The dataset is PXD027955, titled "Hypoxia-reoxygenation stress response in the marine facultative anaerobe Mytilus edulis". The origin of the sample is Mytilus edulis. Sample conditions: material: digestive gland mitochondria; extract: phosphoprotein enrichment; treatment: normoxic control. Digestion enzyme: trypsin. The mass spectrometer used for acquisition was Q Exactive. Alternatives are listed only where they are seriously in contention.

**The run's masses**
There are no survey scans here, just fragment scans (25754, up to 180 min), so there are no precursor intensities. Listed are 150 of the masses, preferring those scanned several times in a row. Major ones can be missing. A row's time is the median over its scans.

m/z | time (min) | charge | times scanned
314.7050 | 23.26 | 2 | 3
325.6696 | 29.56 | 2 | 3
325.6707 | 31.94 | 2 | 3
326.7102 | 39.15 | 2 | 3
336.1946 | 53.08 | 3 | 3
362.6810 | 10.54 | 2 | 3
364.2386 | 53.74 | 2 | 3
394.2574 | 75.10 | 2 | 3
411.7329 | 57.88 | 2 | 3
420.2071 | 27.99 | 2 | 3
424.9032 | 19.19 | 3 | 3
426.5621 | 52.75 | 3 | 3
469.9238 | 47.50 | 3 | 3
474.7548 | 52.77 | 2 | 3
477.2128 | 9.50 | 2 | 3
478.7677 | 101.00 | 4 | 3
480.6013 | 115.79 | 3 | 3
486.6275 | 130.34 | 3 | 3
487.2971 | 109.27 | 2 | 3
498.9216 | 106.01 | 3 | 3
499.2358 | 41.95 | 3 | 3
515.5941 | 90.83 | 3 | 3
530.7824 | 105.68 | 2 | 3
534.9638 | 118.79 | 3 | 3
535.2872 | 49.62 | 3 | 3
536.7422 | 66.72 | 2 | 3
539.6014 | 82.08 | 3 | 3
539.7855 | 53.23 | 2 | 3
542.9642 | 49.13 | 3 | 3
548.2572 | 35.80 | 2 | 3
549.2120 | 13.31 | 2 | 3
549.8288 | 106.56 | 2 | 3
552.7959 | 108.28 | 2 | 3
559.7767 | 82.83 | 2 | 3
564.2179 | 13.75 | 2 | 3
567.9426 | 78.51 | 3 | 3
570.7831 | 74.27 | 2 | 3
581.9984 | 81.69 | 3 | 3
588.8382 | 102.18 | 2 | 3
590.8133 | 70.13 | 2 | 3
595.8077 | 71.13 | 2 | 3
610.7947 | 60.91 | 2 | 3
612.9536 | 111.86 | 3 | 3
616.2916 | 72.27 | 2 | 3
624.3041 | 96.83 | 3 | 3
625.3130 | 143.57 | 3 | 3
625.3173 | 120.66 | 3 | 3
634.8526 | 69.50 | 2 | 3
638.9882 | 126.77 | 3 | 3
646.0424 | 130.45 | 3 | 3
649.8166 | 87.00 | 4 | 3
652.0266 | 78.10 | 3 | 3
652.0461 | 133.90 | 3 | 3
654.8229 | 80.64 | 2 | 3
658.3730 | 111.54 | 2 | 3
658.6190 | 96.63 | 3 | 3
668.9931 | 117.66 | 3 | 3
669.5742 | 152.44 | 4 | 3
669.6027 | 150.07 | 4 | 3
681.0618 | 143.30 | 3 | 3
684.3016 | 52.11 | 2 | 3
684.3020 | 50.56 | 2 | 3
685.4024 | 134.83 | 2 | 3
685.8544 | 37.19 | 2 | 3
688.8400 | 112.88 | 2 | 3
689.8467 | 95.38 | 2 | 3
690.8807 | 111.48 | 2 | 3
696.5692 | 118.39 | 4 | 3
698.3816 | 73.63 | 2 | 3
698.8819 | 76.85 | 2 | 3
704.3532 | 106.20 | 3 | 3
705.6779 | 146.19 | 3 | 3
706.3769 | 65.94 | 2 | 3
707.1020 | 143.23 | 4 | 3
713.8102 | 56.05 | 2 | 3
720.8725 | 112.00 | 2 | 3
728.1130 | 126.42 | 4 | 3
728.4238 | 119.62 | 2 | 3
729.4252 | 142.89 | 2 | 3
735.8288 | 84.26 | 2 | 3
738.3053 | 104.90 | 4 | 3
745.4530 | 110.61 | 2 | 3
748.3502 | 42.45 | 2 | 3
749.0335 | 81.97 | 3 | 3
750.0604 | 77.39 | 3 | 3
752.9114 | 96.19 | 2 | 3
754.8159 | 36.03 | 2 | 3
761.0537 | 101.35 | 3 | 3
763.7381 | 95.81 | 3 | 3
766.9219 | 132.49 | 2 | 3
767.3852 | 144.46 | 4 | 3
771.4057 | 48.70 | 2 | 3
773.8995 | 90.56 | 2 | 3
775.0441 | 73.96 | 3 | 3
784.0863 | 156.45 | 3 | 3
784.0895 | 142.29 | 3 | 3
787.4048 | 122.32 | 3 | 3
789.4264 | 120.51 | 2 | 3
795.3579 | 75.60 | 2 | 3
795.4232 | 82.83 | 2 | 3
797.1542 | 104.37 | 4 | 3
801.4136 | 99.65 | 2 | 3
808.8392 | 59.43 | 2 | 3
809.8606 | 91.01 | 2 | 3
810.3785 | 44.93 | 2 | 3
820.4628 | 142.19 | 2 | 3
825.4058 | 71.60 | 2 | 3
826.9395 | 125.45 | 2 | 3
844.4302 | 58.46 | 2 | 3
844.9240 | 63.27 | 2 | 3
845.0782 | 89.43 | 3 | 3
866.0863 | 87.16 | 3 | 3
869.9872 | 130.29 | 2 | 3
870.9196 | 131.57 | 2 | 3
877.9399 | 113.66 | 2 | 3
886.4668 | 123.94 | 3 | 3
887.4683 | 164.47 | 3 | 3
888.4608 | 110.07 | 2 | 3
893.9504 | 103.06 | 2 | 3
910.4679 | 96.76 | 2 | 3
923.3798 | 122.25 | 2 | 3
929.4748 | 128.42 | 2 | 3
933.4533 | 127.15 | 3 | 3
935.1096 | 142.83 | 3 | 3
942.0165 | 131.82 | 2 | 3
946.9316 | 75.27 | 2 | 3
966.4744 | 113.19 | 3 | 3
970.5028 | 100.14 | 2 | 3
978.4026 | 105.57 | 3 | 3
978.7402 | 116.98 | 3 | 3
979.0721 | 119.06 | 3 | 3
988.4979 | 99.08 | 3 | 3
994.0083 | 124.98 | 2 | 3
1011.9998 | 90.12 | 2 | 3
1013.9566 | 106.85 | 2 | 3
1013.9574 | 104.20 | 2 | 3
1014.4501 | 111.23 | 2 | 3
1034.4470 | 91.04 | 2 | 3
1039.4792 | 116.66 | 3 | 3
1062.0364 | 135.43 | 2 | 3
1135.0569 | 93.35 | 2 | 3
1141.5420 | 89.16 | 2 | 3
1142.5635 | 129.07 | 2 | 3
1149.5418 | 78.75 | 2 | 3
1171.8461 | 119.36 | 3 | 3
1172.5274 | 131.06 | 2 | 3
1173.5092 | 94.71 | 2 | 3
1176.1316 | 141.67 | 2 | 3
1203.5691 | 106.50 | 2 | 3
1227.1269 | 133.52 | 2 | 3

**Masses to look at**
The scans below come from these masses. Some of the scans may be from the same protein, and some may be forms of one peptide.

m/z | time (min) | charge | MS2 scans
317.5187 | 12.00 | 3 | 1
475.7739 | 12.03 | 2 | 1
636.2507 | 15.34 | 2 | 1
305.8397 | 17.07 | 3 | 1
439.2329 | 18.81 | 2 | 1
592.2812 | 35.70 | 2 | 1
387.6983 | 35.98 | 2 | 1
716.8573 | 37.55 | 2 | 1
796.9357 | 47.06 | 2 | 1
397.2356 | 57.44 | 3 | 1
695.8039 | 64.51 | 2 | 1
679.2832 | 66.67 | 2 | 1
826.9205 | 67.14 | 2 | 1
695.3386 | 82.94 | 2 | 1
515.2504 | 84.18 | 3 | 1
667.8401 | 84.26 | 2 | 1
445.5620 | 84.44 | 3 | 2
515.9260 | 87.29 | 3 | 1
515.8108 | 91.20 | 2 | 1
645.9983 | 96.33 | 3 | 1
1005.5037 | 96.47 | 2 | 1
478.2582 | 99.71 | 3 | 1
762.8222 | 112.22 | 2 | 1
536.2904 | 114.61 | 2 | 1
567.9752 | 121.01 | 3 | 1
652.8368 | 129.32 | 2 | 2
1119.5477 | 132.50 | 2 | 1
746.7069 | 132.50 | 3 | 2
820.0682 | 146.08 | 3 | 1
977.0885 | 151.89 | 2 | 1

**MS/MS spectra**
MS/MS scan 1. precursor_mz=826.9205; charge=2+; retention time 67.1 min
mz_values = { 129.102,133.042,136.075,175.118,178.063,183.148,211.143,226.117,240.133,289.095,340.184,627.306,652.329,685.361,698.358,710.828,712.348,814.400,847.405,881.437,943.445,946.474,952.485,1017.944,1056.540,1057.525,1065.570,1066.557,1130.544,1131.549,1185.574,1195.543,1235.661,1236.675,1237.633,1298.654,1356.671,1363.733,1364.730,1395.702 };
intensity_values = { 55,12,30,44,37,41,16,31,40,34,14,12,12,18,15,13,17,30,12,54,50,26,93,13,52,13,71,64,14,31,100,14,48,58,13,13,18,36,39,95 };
Labelled peaks:
175.118 y1
685.361 y6
814.400 y7
943.445 y8
1056.540 y9
1185.574 y10
1298.654 y11
1395.702 y12
698.358 y12++
240.133 b2-H2O
340.184 internal EPI
Best candidate: KEPIEIEEENGPIR
Confidence: highly likely, 90%
From: SLC13A2_3_5 (MEDL_1255, A0A8S3PP97)

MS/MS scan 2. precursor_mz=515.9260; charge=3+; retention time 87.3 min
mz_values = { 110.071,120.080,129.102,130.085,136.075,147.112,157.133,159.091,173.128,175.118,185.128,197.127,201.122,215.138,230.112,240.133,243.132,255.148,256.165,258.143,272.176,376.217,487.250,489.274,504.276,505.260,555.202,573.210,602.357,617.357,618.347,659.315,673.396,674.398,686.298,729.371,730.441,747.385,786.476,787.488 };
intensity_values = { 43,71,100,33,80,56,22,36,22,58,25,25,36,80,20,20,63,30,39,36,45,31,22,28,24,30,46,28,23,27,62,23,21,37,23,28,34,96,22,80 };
Labelled peaks:
147.112 y1
376.217 y3
505.260 y4
618.347 y5
747.385 y6
573.210 b5
686.298 b6
129.102 y1-H2O
130.085 y1-NH3
258.143 y2-NH3
487.250 y4-H2O
729.371 y6-H2O
555.202 b5-H2O
Best candidate: QAEEDLIELETQK
Confidence: almost certain, 99%
From: Small ribosomal subunit protein mS26 (MEDL_19207, A0A8S3R9F0)

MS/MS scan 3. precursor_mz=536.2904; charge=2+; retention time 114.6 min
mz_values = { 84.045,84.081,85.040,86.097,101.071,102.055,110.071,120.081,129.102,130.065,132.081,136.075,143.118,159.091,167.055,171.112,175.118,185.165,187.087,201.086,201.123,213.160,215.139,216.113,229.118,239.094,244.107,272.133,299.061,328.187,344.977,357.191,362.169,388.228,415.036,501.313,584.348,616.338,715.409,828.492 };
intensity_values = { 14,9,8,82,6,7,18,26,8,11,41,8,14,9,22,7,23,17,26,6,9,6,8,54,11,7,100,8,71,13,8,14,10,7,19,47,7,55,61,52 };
Labelled peaks:
175.118 y1
388.228 y3
501.313 y4
229.118 b2
328.187 b3
272.133 y2-NH3
201.123 a2
84.045 immonium E-H2O
86.097 immonium L/I
102.055 immonium E
Best candidate: IDVNELVNR
Confidence: more likely than not, 65%
From: Uncharacterized protein (MEDL_23803, A0A8S3RSI8), if the peptide is right

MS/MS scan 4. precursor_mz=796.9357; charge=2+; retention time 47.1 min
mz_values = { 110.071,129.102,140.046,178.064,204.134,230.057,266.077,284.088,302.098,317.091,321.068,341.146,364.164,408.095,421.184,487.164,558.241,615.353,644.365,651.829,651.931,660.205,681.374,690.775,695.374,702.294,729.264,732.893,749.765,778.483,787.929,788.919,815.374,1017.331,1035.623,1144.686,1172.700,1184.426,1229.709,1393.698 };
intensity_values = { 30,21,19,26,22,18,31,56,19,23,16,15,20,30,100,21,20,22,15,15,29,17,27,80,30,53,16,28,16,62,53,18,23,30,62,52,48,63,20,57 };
Labelled peaks:
204.134 y2
364.164 y3
421.184 y4
558.241 y5
702.294 y7
815.374 y8
778.483 b7
1035.623 b10
1172.700 b11
1229.709 b12
615.353 b12++
695.374 b13++
129.102 y1-H2O
1144.686 a11
787.929 precursor-H2O++
110.071 immonium H
Best candidate: RPLNIAIIGSHGC(cam)GK
Confidence: highly likely, 90%
From: Uncharacterized protein (MEDL_54543, A0A8S3U979)

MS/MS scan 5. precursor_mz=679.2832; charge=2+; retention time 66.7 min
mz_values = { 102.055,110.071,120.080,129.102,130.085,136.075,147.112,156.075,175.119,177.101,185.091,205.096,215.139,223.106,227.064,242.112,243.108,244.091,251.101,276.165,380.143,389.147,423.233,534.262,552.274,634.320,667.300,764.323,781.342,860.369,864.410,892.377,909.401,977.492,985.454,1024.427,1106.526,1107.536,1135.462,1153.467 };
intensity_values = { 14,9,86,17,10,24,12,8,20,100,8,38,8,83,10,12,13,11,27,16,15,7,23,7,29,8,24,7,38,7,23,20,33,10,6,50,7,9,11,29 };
Labelled peaks:
175.119 y1
276.165 y2
423.233 y3
552.274 y4
667.300 y5
781.342 y6
909.401 y7
1024.427 y8
1153.467 y9
205.096 b2
534.262 y4-H2O
764.323 y6-NH3
892.377 y7-NH3
1135.462 y9-H2O
177.101 a2
243.108 internal QN
244.091 internal DQ
102.055 immonium E
120.080 immonium F
Best candidate: GFEDQNDEFTR
Confidence: almost certain, 99%
From: Uncharacterized protein (MEDL_54543, A0A8S3U979)

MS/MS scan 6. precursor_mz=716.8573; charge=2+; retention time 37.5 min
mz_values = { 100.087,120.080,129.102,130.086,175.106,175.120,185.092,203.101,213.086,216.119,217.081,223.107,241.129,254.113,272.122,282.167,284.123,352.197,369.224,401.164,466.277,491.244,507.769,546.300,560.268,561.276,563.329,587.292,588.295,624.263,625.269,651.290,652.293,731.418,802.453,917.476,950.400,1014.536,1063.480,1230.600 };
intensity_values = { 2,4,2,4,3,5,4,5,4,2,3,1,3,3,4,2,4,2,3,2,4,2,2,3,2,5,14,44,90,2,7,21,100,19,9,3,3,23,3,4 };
Labelled peaks:
175.120 y1
369.224 y3
466.277 y4
563.329 y5
731.418 y7
802.453 y8
917.476 y9
1014.536 y10
507.769 y10++
1230.600 y12
203.101 b2
352.197 y3-NH3
546.300 y5-NH3
185.092 b2-H2O
272.122 b3-H2O
401.164 b4-H2O
175.106 a2
284.123 internal PDA
Best candidate: TTSEPDAPAPPPPR
Confidence: almost certain, 99%
From: SAM domain-containing protein (MEDL_4681, A0A8S3PYR3)

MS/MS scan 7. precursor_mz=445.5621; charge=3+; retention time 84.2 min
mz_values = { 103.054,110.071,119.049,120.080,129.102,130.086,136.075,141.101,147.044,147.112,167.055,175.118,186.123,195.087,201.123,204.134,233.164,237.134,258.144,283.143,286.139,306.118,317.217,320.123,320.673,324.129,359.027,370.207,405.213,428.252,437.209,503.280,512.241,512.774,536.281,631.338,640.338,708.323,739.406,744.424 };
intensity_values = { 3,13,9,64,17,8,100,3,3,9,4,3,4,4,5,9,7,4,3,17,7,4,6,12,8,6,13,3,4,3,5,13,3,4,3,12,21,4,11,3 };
Labelled peaks:
147.112 y1
204.134 y2
317.217 y3
503.280 y5
640.338 y6
320.673 y6++
739.406 y7
370.207 y7++
512.774 y10++
129.102 y1-H2O
130.086 y1-NH3
186.123 y2-H2O
428.252 y4-H2O
283.143 a2
195.087 internal HG
237.134 internal VH
286.139 internal GDI
306.118 internal HGE-H2O
320.123 internal FGD
324.129 internal HGE
437.209 internal HGEL
110.071 immonium H
120.080 immonium F
136.075 immonium Y
Best candidate: YFGDIVHGELGK
Confidence: almost certain, 99%
From: Cytochrome c oxidase subunit 2 (COII, Q00227)

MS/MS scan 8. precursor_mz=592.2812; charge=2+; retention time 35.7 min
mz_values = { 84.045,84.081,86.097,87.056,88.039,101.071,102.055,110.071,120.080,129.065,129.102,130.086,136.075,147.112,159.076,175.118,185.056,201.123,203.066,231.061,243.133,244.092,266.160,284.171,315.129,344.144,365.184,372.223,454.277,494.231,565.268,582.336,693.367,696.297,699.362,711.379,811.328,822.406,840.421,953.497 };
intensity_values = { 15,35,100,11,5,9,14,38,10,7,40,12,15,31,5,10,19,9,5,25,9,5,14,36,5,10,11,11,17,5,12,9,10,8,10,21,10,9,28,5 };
Labelled peaks:
147.112 y1
284.171 y2
454.277 y4
582.336 y5
711.379 y6
840.421 y7
953.497 y8
231.061 b2
344.144 b3
129.102 y1-H2O
130.086 y1-NH3
266.160 y2-H2O
693.367 y6-H2O
822.406 y7-H2O
88.039 a1
203.066 a2
243.133 internal LE
315.129 internal EQG
84.045 immonium E-H2O
84.081 immonium K-NH3
86.097 immonium L/I
101.071 immonium Q
102.055 immonium E
110.071 immonium H
Best candidate: DDLEEQGIHK
Confidence: almost certain, 99%
From: DOCK1 (MEDL_5182, A0A8S3Q4U3)

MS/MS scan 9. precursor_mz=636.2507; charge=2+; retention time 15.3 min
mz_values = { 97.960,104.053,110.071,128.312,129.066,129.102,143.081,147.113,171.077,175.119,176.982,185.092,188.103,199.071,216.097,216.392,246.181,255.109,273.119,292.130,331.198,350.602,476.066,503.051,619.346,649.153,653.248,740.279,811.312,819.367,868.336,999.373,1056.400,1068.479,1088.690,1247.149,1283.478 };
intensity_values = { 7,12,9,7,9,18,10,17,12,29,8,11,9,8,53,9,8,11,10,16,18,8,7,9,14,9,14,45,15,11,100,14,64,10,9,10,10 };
Labelled peaks:
175.119 y1
653.248 y5
740.279 y6
811.312 y7
868.336 y8
999.373 y9
1056.400 y10
216.097 b2
273.119 b3
199.071 b2-NH3
255.109 b3-H2O
188.103 a2
129.066 internal GA
104.053 immonium M
Best candidate: NTGMGASSC(cam)C(cam)AR
Confidence: almost certain, 99%
From: SLC22A4_5 (MEDL_35654, A0A8S3SW47)

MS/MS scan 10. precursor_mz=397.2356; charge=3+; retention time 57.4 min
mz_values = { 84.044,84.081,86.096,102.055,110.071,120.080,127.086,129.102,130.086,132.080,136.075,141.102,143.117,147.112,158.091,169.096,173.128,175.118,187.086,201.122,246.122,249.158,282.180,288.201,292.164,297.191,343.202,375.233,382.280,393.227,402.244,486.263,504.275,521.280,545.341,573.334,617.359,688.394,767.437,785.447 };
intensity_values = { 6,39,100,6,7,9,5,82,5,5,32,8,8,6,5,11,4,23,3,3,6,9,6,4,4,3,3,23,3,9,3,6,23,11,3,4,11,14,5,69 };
Labelled peaks:
175.118 y1
288.201 y2
375.233 y3
504.275 y4
617.359 y5
688.394 y6
785.447 y7
393.227 y7++
573.334 b5
158.091 y1-NH3
486.263 y4-H2O
767.437 y7-H2O
249.158 a2
545.341 a5
141.102 internal PA-CO
169.096 internal PA
173.128 internal SL-CO
201.122 internal SL
282.180 internal PAL
292.164 internal YK
297.191 internal KPA
84.044 immonium E-H2O
84.081 immonium K-NH3
86.096 immonium L/I
102.055 immonium E
136.075 immonium Y
Best candidate: LYKPALESLR
Confidence: almost certain, 99%
From: 26S proteasome non-ATPase regulatory subunit 2 (MEDL_37370, A0A8S3T0I4)

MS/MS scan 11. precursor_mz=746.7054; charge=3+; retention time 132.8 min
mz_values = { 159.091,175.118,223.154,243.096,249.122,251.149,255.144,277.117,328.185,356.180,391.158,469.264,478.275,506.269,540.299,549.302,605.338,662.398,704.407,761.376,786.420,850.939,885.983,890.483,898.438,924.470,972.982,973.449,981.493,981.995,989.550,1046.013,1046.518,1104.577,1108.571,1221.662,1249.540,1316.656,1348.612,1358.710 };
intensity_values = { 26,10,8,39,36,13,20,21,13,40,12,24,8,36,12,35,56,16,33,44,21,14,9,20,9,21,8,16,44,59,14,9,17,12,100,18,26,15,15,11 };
Labelled peaks:
175.118 y1
506.269 y4
605.338 y5
704.407 y6
890.483 y7
989.550 y8
1104.577 y9
1316.656 y11
786.420 y13++
850.939 y14++
924.470 y15++
981.493 y16++
1046.013 y17++
277.117 b2
391.158 b3
1249.540 b10
1348.612 b11
255.144 y2-NH3
972.982 y16-NH3++
249.122 a2
159.091 immonium W
981.995 y16++ isotope
1046.518 y17++ isotope
Best candidate: FENFEVRPDDVWVVSFPR
Confidence: almost certain, 99%
From: Sulfotransferase domain-containing protein (MEDL_15578, A0A8S3R715)

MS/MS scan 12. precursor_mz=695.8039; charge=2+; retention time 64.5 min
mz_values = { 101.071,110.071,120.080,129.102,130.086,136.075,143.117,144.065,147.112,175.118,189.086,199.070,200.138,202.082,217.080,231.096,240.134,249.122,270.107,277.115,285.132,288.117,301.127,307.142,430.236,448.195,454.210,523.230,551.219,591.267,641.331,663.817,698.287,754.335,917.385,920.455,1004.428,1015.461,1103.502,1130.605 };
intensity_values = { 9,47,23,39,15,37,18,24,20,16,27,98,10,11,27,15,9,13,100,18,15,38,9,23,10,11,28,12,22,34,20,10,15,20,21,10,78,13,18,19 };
Labelled peaks:
147.112 y1
307.142 y2
454.210 y3
591.267 y4
754.335 y5
917.385 y6
1004.428 y7
1103.502 y8
217.080 b2
288.117 b3
129.102 y1-H2O
130.086 y1-NH3
199.070 b2-H2O
270.107 b3-H2O
189.086 a2
285.132 internal HF
301.127 internal YH
448.195 internal YHF
551.219 internal SYYH
110.071 immonium H
120.080 immonium F
136.075 immonium Y
Best candidate: DTAVSYYHFC(cam)K
Confidence: highly likely, 90%
From: Sulfotransferase domain-containing protein (MEDL_15578, A0A8S3R715)

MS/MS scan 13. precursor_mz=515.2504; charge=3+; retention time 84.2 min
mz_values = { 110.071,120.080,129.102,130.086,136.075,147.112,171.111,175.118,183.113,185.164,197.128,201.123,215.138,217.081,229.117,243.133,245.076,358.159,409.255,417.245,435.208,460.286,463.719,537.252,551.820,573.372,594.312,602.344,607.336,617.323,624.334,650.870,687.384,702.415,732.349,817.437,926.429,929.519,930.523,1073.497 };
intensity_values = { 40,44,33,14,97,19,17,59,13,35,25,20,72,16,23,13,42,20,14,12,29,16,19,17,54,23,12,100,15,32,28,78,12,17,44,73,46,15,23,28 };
Labelled peaks:
175.118 y1
417.245 y3
617.323 y5
732.349 y6
435.208 y7++
926.429 y8
463.719 y8++
1073.497 y9
537.252 y9++
229.117 b2
358.159 b3
201.123 a2
110.071 immonium H
120.080 immonium F
Best candidate: IDELFGHN(deam)AELER
Confidence: almost certain, 99%
From: Small ribosomal subunit protein uS15m (MEDL_26192, A0A8S3S193)

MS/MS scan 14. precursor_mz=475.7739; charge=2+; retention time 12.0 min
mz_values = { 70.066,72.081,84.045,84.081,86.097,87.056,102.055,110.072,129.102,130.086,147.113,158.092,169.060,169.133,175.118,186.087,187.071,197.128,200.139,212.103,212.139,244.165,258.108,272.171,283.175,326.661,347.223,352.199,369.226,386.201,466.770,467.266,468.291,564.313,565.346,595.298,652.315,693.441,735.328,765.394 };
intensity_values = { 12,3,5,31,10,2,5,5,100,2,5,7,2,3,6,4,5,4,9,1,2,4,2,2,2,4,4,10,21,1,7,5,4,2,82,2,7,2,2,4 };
Labelled peaks:
175.118 y1
272.171 y2
369.226 y3
468.291 y4
565.346 y5
283.175 y5++
693.441 y6
347.223 y6++
187.071 b2
258.108 b3
386.201 b4
158.092 y1-NH3
352.199 y3-NH3
169.060 b2-H2O
564.313 b6-H2O
102.055 a1
466.770 precursor-H2O++
467.266 precursor-NH3++
169.133 internal PV-CO
197.128 internal PV
200.139 internal AK
70.066 immonium P
72.081 immonium V
84.045 immonium E-H2O
84.081 immonium K-NH3
Best candidate: EGAKPVPPR
Confidence: almost certain, 99%
From: Uncharacterized protein (MEDL_54543, A0A8S3U979)

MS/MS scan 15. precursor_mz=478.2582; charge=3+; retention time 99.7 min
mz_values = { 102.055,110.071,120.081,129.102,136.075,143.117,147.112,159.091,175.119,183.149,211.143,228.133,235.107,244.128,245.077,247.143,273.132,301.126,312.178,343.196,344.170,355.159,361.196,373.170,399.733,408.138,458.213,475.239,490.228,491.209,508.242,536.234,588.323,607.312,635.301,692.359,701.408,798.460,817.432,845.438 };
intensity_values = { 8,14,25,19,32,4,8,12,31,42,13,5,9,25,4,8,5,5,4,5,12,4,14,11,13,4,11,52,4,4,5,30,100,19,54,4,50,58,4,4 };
Labelled peaks:
175.119 y1
361.196 y2
475.239 y3
588.323 y4
701.408 y5
798.460 y6
399.733 y6++
244.128 b2
373.170 b3
536.234 b4
635.301 b5
845.438 b7
344.170 y2-NH3
458.213 y3-NH3
355.159 b3-H2O
183.149 internal PL-CO
211.143 internal PL
228.133 internal LN
245.077 internal DE
273.132 internal NW-CO
301.126 internal NW
408.138 internal DEY
102.055 immonium E
136.075 immonium Y
159.091 immonium W
Best candidate: KDEYVPLLNWR
Confidence: almost certain, 99%
From: SLC13A2_3_5 (MEDL_1255, A0A8S3PP97)

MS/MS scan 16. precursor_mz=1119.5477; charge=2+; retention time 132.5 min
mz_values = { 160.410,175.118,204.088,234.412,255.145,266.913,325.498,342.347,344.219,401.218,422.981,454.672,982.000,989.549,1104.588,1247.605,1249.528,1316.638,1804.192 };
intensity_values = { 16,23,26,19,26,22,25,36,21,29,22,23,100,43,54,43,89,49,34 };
The same neutral mass as scan 11, at another charge and at about the same time. The peaks in common include scan 11's b10, y1, y8, y9 and y11.
Labelled peaks:
175.118 y1
989.549 y8
1104.588 y9
1316.638 y11
1249.528 b10
255.145 y2-NH3
Best candidate: FENFEVRPDDVWVVSFPR
Confidence: about even, 60%
From: Sulfotransferase domain-containing protein (MEDL_15578, A0A8S3R715), if the peptide is right

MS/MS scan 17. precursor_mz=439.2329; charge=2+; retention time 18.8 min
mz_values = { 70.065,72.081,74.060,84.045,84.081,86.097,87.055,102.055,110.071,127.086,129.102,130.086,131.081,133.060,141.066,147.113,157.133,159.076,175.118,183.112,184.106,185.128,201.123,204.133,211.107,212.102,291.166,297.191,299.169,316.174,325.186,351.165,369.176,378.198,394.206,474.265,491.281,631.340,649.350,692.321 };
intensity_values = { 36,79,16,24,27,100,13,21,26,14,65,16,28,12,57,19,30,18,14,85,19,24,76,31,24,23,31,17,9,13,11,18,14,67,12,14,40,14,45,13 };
Labelled peaks:
147.113 y1
204.133 y2
291.166 y3
378.198 y4
491.281 y5
649.350 y7
129.102 y1-H2O
130.086 y1-NH3
631.340 y7-H2O
316.174 y7-H2O++
211.107 b2-H2O
369.176 b4-H2O
102.055 a1
201.123 a2
131.081 internal GT-CO
141.066 internal GT-H2O
159.076 internal GT
72.081 immonium V
74.060 immonium T
84.045 immonium E-H2O
84.081 immonium K-NH3
86.097 immonium L/I
Best candidate: EVGTISSGK
Confidence: almost certain, 99%
From: Uncharacterized protein (MEDL_54543, A0A8S3U979)

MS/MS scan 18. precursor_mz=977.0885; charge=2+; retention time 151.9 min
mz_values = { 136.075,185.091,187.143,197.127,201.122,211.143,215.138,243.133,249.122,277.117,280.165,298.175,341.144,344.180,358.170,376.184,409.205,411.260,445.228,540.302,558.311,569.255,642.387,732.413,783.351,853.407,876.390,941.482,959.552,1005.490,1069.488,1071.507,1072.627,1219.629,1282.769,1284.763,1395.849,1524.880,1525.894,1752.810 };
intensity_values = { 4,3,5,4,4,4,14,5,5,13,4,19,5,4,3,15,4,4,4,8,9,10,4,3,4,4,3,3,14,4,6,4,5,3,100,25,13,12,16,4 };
Labelled peaks:
959.552 y8
1072.627 y9
1282.769 y11
1395.849 y12
1524.880 y13
215.138 b2
558.311 b5
197.127 b2-H2O
298.175 b3-H2O
411.260 b4-H2O
540.302 b5-H2O
187.143 a2
201.122 internal TV
211.143 internal LP
243.133 internal LE
344.180 internal TLE
445.228 internal TTLE
1525.894 y13 isotope
Best candidate: ITTLELPLIQEITTVLR
Confidence: highly likely, 90%
From: DOCK1 (MEDL_5182, A0A8S3Q4U3)

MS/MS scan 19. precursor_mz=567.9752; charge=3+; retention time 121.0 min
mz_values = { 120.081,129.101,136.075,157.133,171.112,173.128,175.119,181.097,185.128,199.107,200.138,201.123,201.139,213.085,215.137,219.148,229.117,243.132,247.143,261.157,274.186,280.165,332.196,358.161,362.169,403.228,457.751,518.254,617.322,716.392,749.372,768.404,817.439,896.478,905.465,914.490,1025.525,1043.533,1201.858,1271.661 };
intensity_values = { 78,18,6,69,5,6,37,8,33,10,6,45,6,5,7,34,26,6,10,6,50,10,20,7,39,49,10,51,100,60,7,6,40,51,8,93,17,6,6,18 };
Labelled peaks:
175.119 y1
274.186 y2
403.228 y3
518.254 y4
617.322 y5
716.392 y6
817.439 y7
914.490 y8
457.751 y8++
1043.533 y9
185.128 b2
332.196 b3
896.478 y8-H2O
1025.525 y9-H2O
157.133 a2
171.112 internal PT-CO
173.128 internal TV-CO
181.097 internal PT-H2O
199.107 internal PT
201.123 internal TV
215.137 internal LE-CO
219.148 internal FV-CO
229.117 internal DL
243.132 internal LE
247.143 internal FV
261.157 internal IF
358.161 internal DLE
362.169 internal FVD
120.081 immonium F
Best candidate: AIFVDLEPTVVDEVR
Confidence: almost certain, 99%
From: Tubulin alpha chain (MEDL_28900, A0A8S3S222)

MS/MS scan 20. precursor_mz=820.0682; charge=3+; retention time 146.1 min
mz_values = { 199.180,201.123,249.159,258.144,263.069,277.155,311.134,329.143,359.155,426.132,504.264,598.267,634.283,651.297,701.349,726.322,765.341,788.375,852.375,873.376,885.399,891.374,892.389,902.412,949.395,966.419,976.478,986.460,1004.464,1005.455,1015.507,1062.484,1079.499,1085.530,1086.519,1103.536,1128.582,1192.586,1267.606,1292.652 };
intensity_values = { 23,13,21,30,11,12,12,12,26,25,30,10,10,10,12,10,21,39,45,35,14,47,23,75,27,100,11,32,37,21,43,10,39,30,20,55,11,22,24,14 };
Labelled peaks:
504.264 y4
651.297 y5
765.341 y6
852.375 y7
966.419 y8
1079.499 y9
1192.586 y10
634.283 b6
891.374 b8
1004.464 b9
1103.536 b10
258.144 y2-H2O
701.349 y6-CH4SO
788.375 y7-CH4SO
902.412 y8-CH4SO
949.395 y8-NH3
1015.507 y9-CH4SO
1062.484 y9-NH3
1128.582 y10-CH4SO
329.143 b4-H2O
873.376 b8-H2O
986.460 b9-H2O
1085.530 b10-H2O
1086.519 b10-NH3
249.159 internal YL-CO
263.069 internal M(ox)D
277.155 internal YL
359.155 internal TQE
Best candidate: SGTTWTQEIVYLINSNM(ox)DIEK
Confidence: almost certain, 99%
From: Sulfotransferase domain-containing protein (MEDL_15578, A0A8S3R715)

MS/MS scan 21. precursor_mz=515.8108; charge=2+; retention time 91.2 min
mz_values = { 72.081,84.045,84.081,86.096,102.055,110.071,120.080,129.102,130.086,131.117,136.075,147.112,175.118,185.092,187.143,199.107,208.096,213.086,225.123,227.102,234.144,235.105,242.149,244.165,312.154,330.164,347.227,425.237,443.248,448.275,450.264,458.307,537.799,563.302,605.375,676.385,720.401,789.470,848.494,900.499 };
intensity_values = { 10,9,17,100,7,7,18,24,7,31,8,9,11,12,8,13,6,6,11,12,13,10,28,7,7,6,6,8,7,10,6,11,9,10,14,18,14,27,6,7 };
Labelled peaks:
147.112 y1
234.144 y2
347.227 y3
448.275 y4
563.302 y5
676.385 y6
789.470 y7
242.149 b2
129.102 y1-H2O
130.086 y1-NH3
900.499 y8-NH3
450.264 y8-H2O++
225.123 b2-NH3
312.154 internal LDT-H2O
330.164 internal LDT
443.248 internal ILDT
84.045 immonium Q-NH3
84.081 immonium K-NH3
86.096 immonium L/I
Best candidate: LQILDTLSK
Confidence: almost certain, 99%
From: 26S proteasome non-ATPase regulatory subunit 2 (MEDL_37370, A0A8S3T0I4)
Probable second peptide in the scan: DPEEPEKDFGLLR (3+), giving y1 175.118, b2 213.086, y4 458.307, y5 605.375, y6 720.401, y7 848.494

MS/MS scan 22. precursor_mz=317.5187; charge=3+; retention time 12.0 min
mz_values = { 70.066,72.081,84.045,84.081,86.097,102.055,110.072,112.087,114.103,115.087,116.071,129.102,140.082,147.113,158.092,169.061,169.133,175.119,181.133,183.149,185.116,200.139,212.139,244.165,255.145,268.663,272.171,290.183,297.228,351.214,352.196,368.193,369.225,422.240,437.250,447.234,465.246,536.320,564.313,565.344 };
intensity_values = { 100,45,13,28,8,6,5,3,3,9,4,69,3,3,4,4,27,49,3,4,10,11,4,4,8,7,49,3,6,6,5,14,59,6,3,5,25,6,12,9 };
The same neutral mass as scan 14, at another charge and at about the same time. The peaks in common include scan 14's y1, y2, y3 and y5.
Labelled peaks:
175.119 y1
272.171 y2
369.225 y3
185.116 y3++
565.344 y5
158.092 y1-NH3
255.145 y2-NH3
351.214 y3-H2O
352.196 y3-NH3
169.061 b2-H2O
368.193 b4-H2O
465.246 b5-H2O
564.313 b6-H2O
102.055 a1
200.139 internal AK
70.066 immonium P
72.081 immonium V
84.045 immonium E-H2O
84.081 immonium K-NH3
112.087 immonium R-NH3
Best candidate: EGAKPVPPR
Confidence: almost certain, 99%
From: Uncharacterized protein (MEDL_54543, A0A8S3U979)

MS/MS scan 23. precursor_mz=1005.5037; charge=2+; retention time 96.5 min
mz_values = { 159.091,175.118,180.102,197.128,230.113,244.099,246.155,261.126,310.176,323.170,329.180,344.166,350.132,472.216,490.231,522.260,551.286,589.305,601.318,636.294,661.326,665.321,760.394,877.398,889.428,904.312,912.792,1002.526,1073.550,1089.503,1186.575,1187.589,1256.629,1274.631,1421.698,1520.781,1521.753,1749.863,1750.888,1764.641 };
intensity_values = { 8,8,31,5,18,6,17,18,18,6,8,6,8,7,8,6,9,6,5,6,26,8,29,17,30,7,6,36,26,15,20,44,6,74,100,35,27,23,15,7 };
Labelled peaks:
175.118 y1
246.155 y2
661.326 y6
760.394 y7
889.428 y8
1002.526 y9
1073.550 y10
1187.589 y11
1274.631 y12
1421.698 y13
1520.781 y14
1749.863 y16
261.126 b2
490.231 b4
589.305 b5
1256.629 y12-H2O
197.128 b2-CH4SO
344.166 b3-H2O
472.216 b4-H2O
230.113 internal TQ
329.180 internal TQV
Best candidate: LM(ox)TQVFSNALEVTNAEAR
Confidence: almost certain, 99%
From: Uncharacterized protein (MEDL_54543, A0A8S3U979)

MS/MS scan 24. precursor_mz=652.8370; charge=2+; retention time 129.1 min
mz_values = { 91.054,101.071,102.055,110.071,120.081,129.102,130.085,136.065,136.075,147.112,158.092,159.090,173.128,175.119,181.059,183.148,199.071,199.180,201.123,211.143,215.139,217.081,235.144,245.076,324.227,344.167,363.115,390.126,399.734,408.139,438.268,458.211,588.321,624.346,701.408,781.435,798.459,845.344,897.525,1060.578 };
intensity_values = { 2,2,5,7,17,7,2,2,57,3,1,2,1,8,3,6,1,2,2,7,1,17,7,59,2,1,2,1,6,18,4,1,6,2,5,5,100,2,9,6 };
Compared with scan 15, this peptide measures about 128.09 Da lighter. Shared peaks include scan 15's y1, y4, y5, y6 and y6++. Shifted by that mass: that scan's b3 to 245.076 (b2 here), b4 to 408.139 (b3 here).
Labelled peaks:
175.119 y1
588.321 y4
701.408 y5
798.459 y6
399.734 y6++
897.525 y7
245.076 b2
408.139 b3
158.092 y1-NH3
344.167 y2-NH3
458.211 y3-NH3
781.435 y6-NH3
390.126 b3-H2O
217.081 a2
183.148 internal PL-CO
211.143 internal PL
324.227 internal PLL
438.268 internal PLLN
624.346 internal PLLNW
102.055 immonium E
136.075 immonium Y
159.090 immonium W
Best candidate: DEYVPLLNWR
Confidence: almost certain, 99%
From: SLC13A2_3_5 (MEDL_1255, A0A8S3PP97)

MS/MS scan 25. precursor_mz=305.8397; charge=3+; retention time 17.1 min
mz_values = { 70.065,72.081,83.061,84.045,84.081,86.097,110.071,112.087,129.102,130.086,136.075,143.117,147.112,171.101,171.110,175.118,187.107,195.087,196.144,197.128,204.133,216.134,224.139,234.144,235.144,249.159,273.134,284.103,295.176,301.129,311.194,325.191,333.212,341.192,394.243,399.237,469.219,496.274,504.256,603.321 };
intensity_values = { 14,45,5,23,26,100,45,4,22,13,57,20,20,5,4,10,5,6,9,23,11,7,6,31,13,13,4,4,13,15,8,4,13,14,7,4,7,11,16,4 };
Labelled peaks:
147.112 y1
204.133 y2
341.192 y3
171.101 y3++
504.256 y4
603.321 y5
129.102 y1-H2O
130.086 y1-NH3
187.107 y2-NH3
224.139 b2-H2O
295.176 b3-H2O
394.243 b4-H2O
195.087 internal HG
273.134 internal YH-CO
301.129 internal YH
72.081 immonium V
84.045 immonium Q-NH3
84.081 immonium K-NH3
86.097 immonium L/I
110.071 immonium H
136.075 immonium Y
Best candidate: QLAVYHGK
Confidence: almost certain, 99%
From: 26S proteasome non-ATPase regulatory subunit 2 (MEDL_37370, A0A8S3T0I4)

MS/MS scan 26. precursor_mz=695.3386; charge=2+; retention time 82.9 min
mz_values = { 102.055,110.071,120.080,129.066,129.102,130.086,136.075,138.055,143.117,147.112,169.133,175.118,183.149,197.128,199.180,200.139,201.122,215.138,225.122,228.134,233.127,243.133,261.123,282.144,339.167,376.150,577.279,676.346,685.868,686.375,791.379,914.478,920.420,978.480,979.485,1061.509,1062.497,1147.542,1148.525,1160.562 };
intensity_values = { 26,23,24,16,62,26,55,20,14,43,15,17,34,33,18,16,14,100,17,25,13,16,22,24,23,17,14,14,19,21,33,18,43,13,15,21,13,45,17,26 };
Labelled peaks:
147.112 y1
577.279 y5
676.346 y6
791.379 y7
920.420 y8
1147.542 y11
243.133 b2
129.102 y1-H2O
130.086 y1-NH3
225.122 b2-H2O
282.144 b3-H2O
339.167 b4-H2O
102.055 a1
215.138 a2
201.122 internal TV
228.134 internal IGG
Best candidate: EIGGLEDVDDTVK
Confidence: almost certain, 99%
From: Small ribosomal subunit protein uS15m (MEDL_26192, A0A8S3S193)

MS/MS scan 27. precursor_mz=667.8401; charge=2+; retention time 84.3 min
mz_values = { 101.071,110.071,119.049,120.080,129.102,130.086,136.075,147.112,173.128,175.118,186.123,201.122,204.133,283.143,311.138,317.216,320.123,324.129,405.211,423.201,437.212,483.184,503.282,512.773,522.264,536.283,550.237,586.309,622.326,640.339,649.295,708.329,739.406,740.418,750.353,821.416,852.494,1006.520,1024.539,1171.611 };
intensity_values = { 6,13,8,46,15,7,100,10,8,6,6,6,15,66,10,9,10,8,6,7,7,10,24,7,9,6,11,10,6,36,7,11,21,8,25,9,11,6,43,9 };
Same neutral mass as scan 7, in a different charge state and at about the same time. Recurring here: that scan's y1, y2, y3, y5, y6, y7 and y10++.
Labelled peaks:
147.112 y1
204.133 y2
317.216 y3
503.282 y5
640.339 y6
739.406 y7
852.494 y8
1024.539 y10
512.773 y10++
1171.611 y11
586.309 y11++
311.138 b2
483.184 b4
129.102 y1-H2O
130.086 y1-NH3
186.123 y2-H2O
622.326 y6-H2O
1006.520 y10-H2O
283.143 a2
320.123 internal FGD
324.129 internal HGE
423.201 internal VHGE
437.212 internal HGEL
110.071 immonium H
120.080 immonium F
136.075 immonium Y
Best candidate: YFGDIVHGELGK
Confidence: almost certain, 99%
From: Cytochrome c oxidase subunit 2 (COII, Q00227)

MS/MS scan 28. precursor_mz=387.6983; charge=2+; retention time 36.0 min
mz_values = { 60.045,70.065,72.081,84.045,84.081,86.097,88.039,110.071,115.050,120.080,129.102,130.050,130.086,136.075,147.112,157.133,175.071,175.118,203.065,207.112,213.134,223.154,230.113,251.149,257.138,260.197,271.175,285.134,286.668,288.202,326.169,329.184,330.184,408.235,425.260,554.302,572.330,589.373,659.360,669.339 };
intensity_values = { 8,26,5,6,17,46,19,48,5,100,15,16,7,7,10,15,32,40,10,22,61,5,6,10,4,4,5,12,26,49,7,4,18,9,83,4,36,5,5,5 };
Labelled peaks: none
Best candidate: no peptide assigned

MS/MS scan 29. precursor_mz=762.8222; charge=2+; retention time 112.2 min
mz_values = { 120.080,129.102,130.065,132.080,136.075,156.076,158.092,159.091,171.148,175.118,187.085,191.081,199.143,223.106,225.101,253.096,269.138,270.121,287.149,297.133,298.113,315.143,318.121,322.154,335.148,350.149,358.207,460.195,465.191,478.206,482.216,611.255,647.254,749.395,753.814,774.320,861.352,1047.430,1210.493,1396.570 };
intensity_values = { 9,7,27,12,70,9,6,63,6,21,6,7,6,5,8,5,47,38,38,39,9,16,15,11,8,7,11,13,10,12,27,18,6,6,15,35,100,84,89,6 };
Labelled peaks:
175.118 y1
335.148 y2
482.216 y3
611.255 y4
774.320 y5
861.352 y6
1047.430 y7
1210.493 y8
1396.570 y9
315.143 b2
478.206 b3
158.092 y1-NH3
318.121 y2-NH3
465.191 y3-NH3
297.133 b2-H2O
460.195 b3-H2O
647.254 b4-NH3
287.149 a2
753.814 precursor-H2O++
322.154 internal WY-CO
350.149 internal WY
120.080 immonium F
136.075 immonium Y
159.091 immonium W
Best candidate: QWYWSYEFC(cam)R
Confidence: almost certain, 99%
From: Cytochrome c oxidase subunit 2 (COII, Q00227)

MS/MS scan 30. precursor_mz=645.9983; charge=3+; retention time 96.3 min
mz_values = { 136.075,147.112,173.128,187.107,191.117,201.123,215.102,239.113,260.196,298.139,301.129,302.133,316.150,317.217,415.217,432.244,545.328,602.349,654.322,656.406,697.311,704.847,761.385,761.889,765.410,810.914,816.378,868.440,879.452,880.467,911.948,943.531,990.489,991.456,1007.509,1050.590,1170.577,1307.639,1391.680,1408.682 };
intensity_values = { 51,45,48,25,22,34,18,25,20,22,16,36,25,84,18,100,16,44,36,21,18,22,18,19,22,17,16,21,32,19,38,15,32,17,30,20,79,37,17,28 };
Labelled peaks:
147.112 y1
260.196 y2
317.217 y3
432.244 y4
545.328 y5
602.349 y6
765.410 y7
879.452 y8
1007.509 y9
1170.577 y10
1307.639 y11
654.322 y11++
1408.682 y12
704.847 y12++
761.385 y13++
810.914 y14++
868.440 y15++
911.948 y16++
201.123 b2
316.150 b3
415.217 b4
990.489 y9-NH3
298.139 b3-H2O
173.128 a2
187.107 internal DV-CO
215.102 internal DV
239.113 internal TH
301.129 internal HY
302.133 internal SDV
136.075 immonium Y
761.889 y13++ isotope
Best candidate: LSDVLTHYQNYGLN(deam)GLK
Confidence: almost certain, 99%
From: Uncharacterized protein (MEDL_54543, A0A8S3U979)

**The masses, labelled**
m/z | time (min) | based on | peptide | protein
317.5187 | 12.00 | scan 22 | EGAKPVPPR | Uncharacterized protein (A0A8S3U979)
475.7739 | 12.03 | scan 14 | EGAKPVPPR | Uncharacterized protein (A0A8S3U979)
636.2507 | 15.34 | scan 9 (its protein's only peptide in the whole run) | NTGMGASSC(cam)C(cam)AR | SLC22A4_5 (A0A8S3SW47) (rests on one peptide)
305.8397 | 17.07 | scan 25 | QLAVYHGK | 26S proteasome non-ATPase regulatory subunit 2 (A0A8S3T0I4)
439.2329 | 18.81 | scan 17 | EVGTISSGK | Uncharacterized protein (A0A8S3U979)
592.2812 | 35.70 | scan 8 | DDLEEQGIHK | DOCK1 (A0A8S3Q4U3)
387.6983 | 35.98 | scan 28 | not assigned | -
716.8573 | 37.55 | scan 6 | TTSEPDAPAPPPPR | SAM domain-containing protein (A0A8S3PYR3)
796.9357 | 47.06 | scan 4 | RPLNIAIIGSHGC(cam)GK | Uncharacterized protein (A0A8S3U979)
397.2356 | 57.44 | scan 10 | LYKPALESLR | 26S proteasome non-ATPase regulatory subunit 2 (A0A8S3T0I4)
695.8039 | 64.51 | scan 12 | DTAVSYYHFC(cam)K | Sulfotransferase domain-containing protein (A0A8S3R715)
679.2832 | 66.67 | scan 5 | GFEDQNDEFTR | Uncharacterized protein (A0A8S3U979)
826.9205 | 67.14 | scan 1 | KEPIEIEEENGPIR | SLC13A2_3_5 (A0A8S3PP97)
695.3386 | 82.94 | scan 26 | EIGGLEDVDDTVK | Small ribosomal subunit protein uS15m (A0A8S3S193)
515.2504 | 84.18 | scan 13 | IDELFGHN(deam)AELER | Small ribosomal subunit protein uS15m (A0A8S3S193)
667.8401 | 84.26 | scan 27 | YFGDIVHGELGK | COII
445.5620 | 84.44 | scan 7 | YFGDIVHGELGK | COII
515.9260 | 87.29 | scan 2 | QAEEDLIELETQK | Small ribosomal subunit protein mS26 (A0A8S3R9F0)
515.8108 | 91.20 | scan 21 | LQILDTLSK | 26S proteasome non-ATPase regulatory subunit 2 (A0A8S3T0I4)
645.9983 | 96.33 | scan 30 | LSDVLTHYQNYGLN(deam)GLK | Uncharacterized protein (A0A8S3U979)
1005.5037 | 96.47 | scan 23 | LM(ox)TQVFSNALEVTNAEAR | Uncharacterized protein (A0A8S3U979)
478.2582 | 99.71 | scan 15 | KDEYVPLLNWR | SLC13A2_3_5 (A0A8S3PP97)
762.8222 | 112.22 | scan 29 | QWYWSYEFC(cam)R | COII
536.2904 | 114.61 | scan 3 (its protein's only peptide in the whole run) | IDVNELVNR (uncertain) | Uncharacterized protein (A0A8S3RSI8), if the peptide is right (rests on one peptide)
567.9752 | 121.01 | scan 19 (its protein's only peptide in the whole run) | AIFVDLEPTVVDEVR | Tubulin alpha chain (A0A8S3S222) (rests on one peptide)
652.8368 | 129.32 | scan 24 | DEYVPLLNWR | SLC13A2_3_5 (A0A8S3PP97)
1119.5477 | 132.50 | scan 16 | FENFEVRPDDVWVVSFPR (uncertain) | Sulfotransferase domain-containing protein (A0A8S3R715), if the peptide is right
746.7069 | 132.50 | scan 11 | FENFEVRPDDVWVVSFPR | Sulfotransferase domain-containing protein (A0A8S3R715)
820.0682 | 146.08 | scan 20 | SGTTWTQEIVYLINSNM(ox)DIEK | Sulfotransferase domain-containing protein (A0A8S3R715)
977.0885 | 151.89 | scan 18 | ITTLELPLIQEITTVLR | DOCK1 (A0A8S3Q4U3)

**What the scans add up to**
- Scans 1, 15 and 24: 3 peptides of SLC13A2_3_5 (MEDL_1255, A0A8S3PP97). These scans cover residues 220-233 and 445-455 of its 643 residues.
- Scans 4, 5, 14, 17, 22, 23 and 30: 6 peptides of Uncharacterized protein (MEDL_54543, A0A8S3U979). These scans cover residues 126-149, 217-227, 244-260, 374-391 and 407-415 of its 526 residues.
- Scans 7, 27 and 29: 2 peptides of Cytochrome c oxidase subunit 2 (COII, Q00227). These scans cover residues 8-19 and 104-113 of its 242 residues.
- Scans 8 and 18: 2 peptides of DOCK1 (MEDL_5182, A0A8S3Q4U3). These scans cover residues 115-131 and 590-599 of its 675 residues.
- Scans 10, 21 and 25: 3 peptides of 26S proteasome non-ATPase regulatory subunit 2 (MEDL_37370, A0A8S3T0I4). These scans cover residues 54-63, 713-721 and 756-763 of its 917 residues.
- Scans 11, 12 and 20: 3 peptides of Sulfotransferase domain-containing protein (MEDL_15578, A0A8S3R715). These scans cover residues 149-187 and 246-256 of its 420 residues. Scan 16 may belong here too.
- Scans 13 and 26: 2 peptides of Small ribosomal subunit protein uS15m (MEDL_26192, A0A8S3S193). These scans cover residues 101-113 and 138-150 of its 323 residues.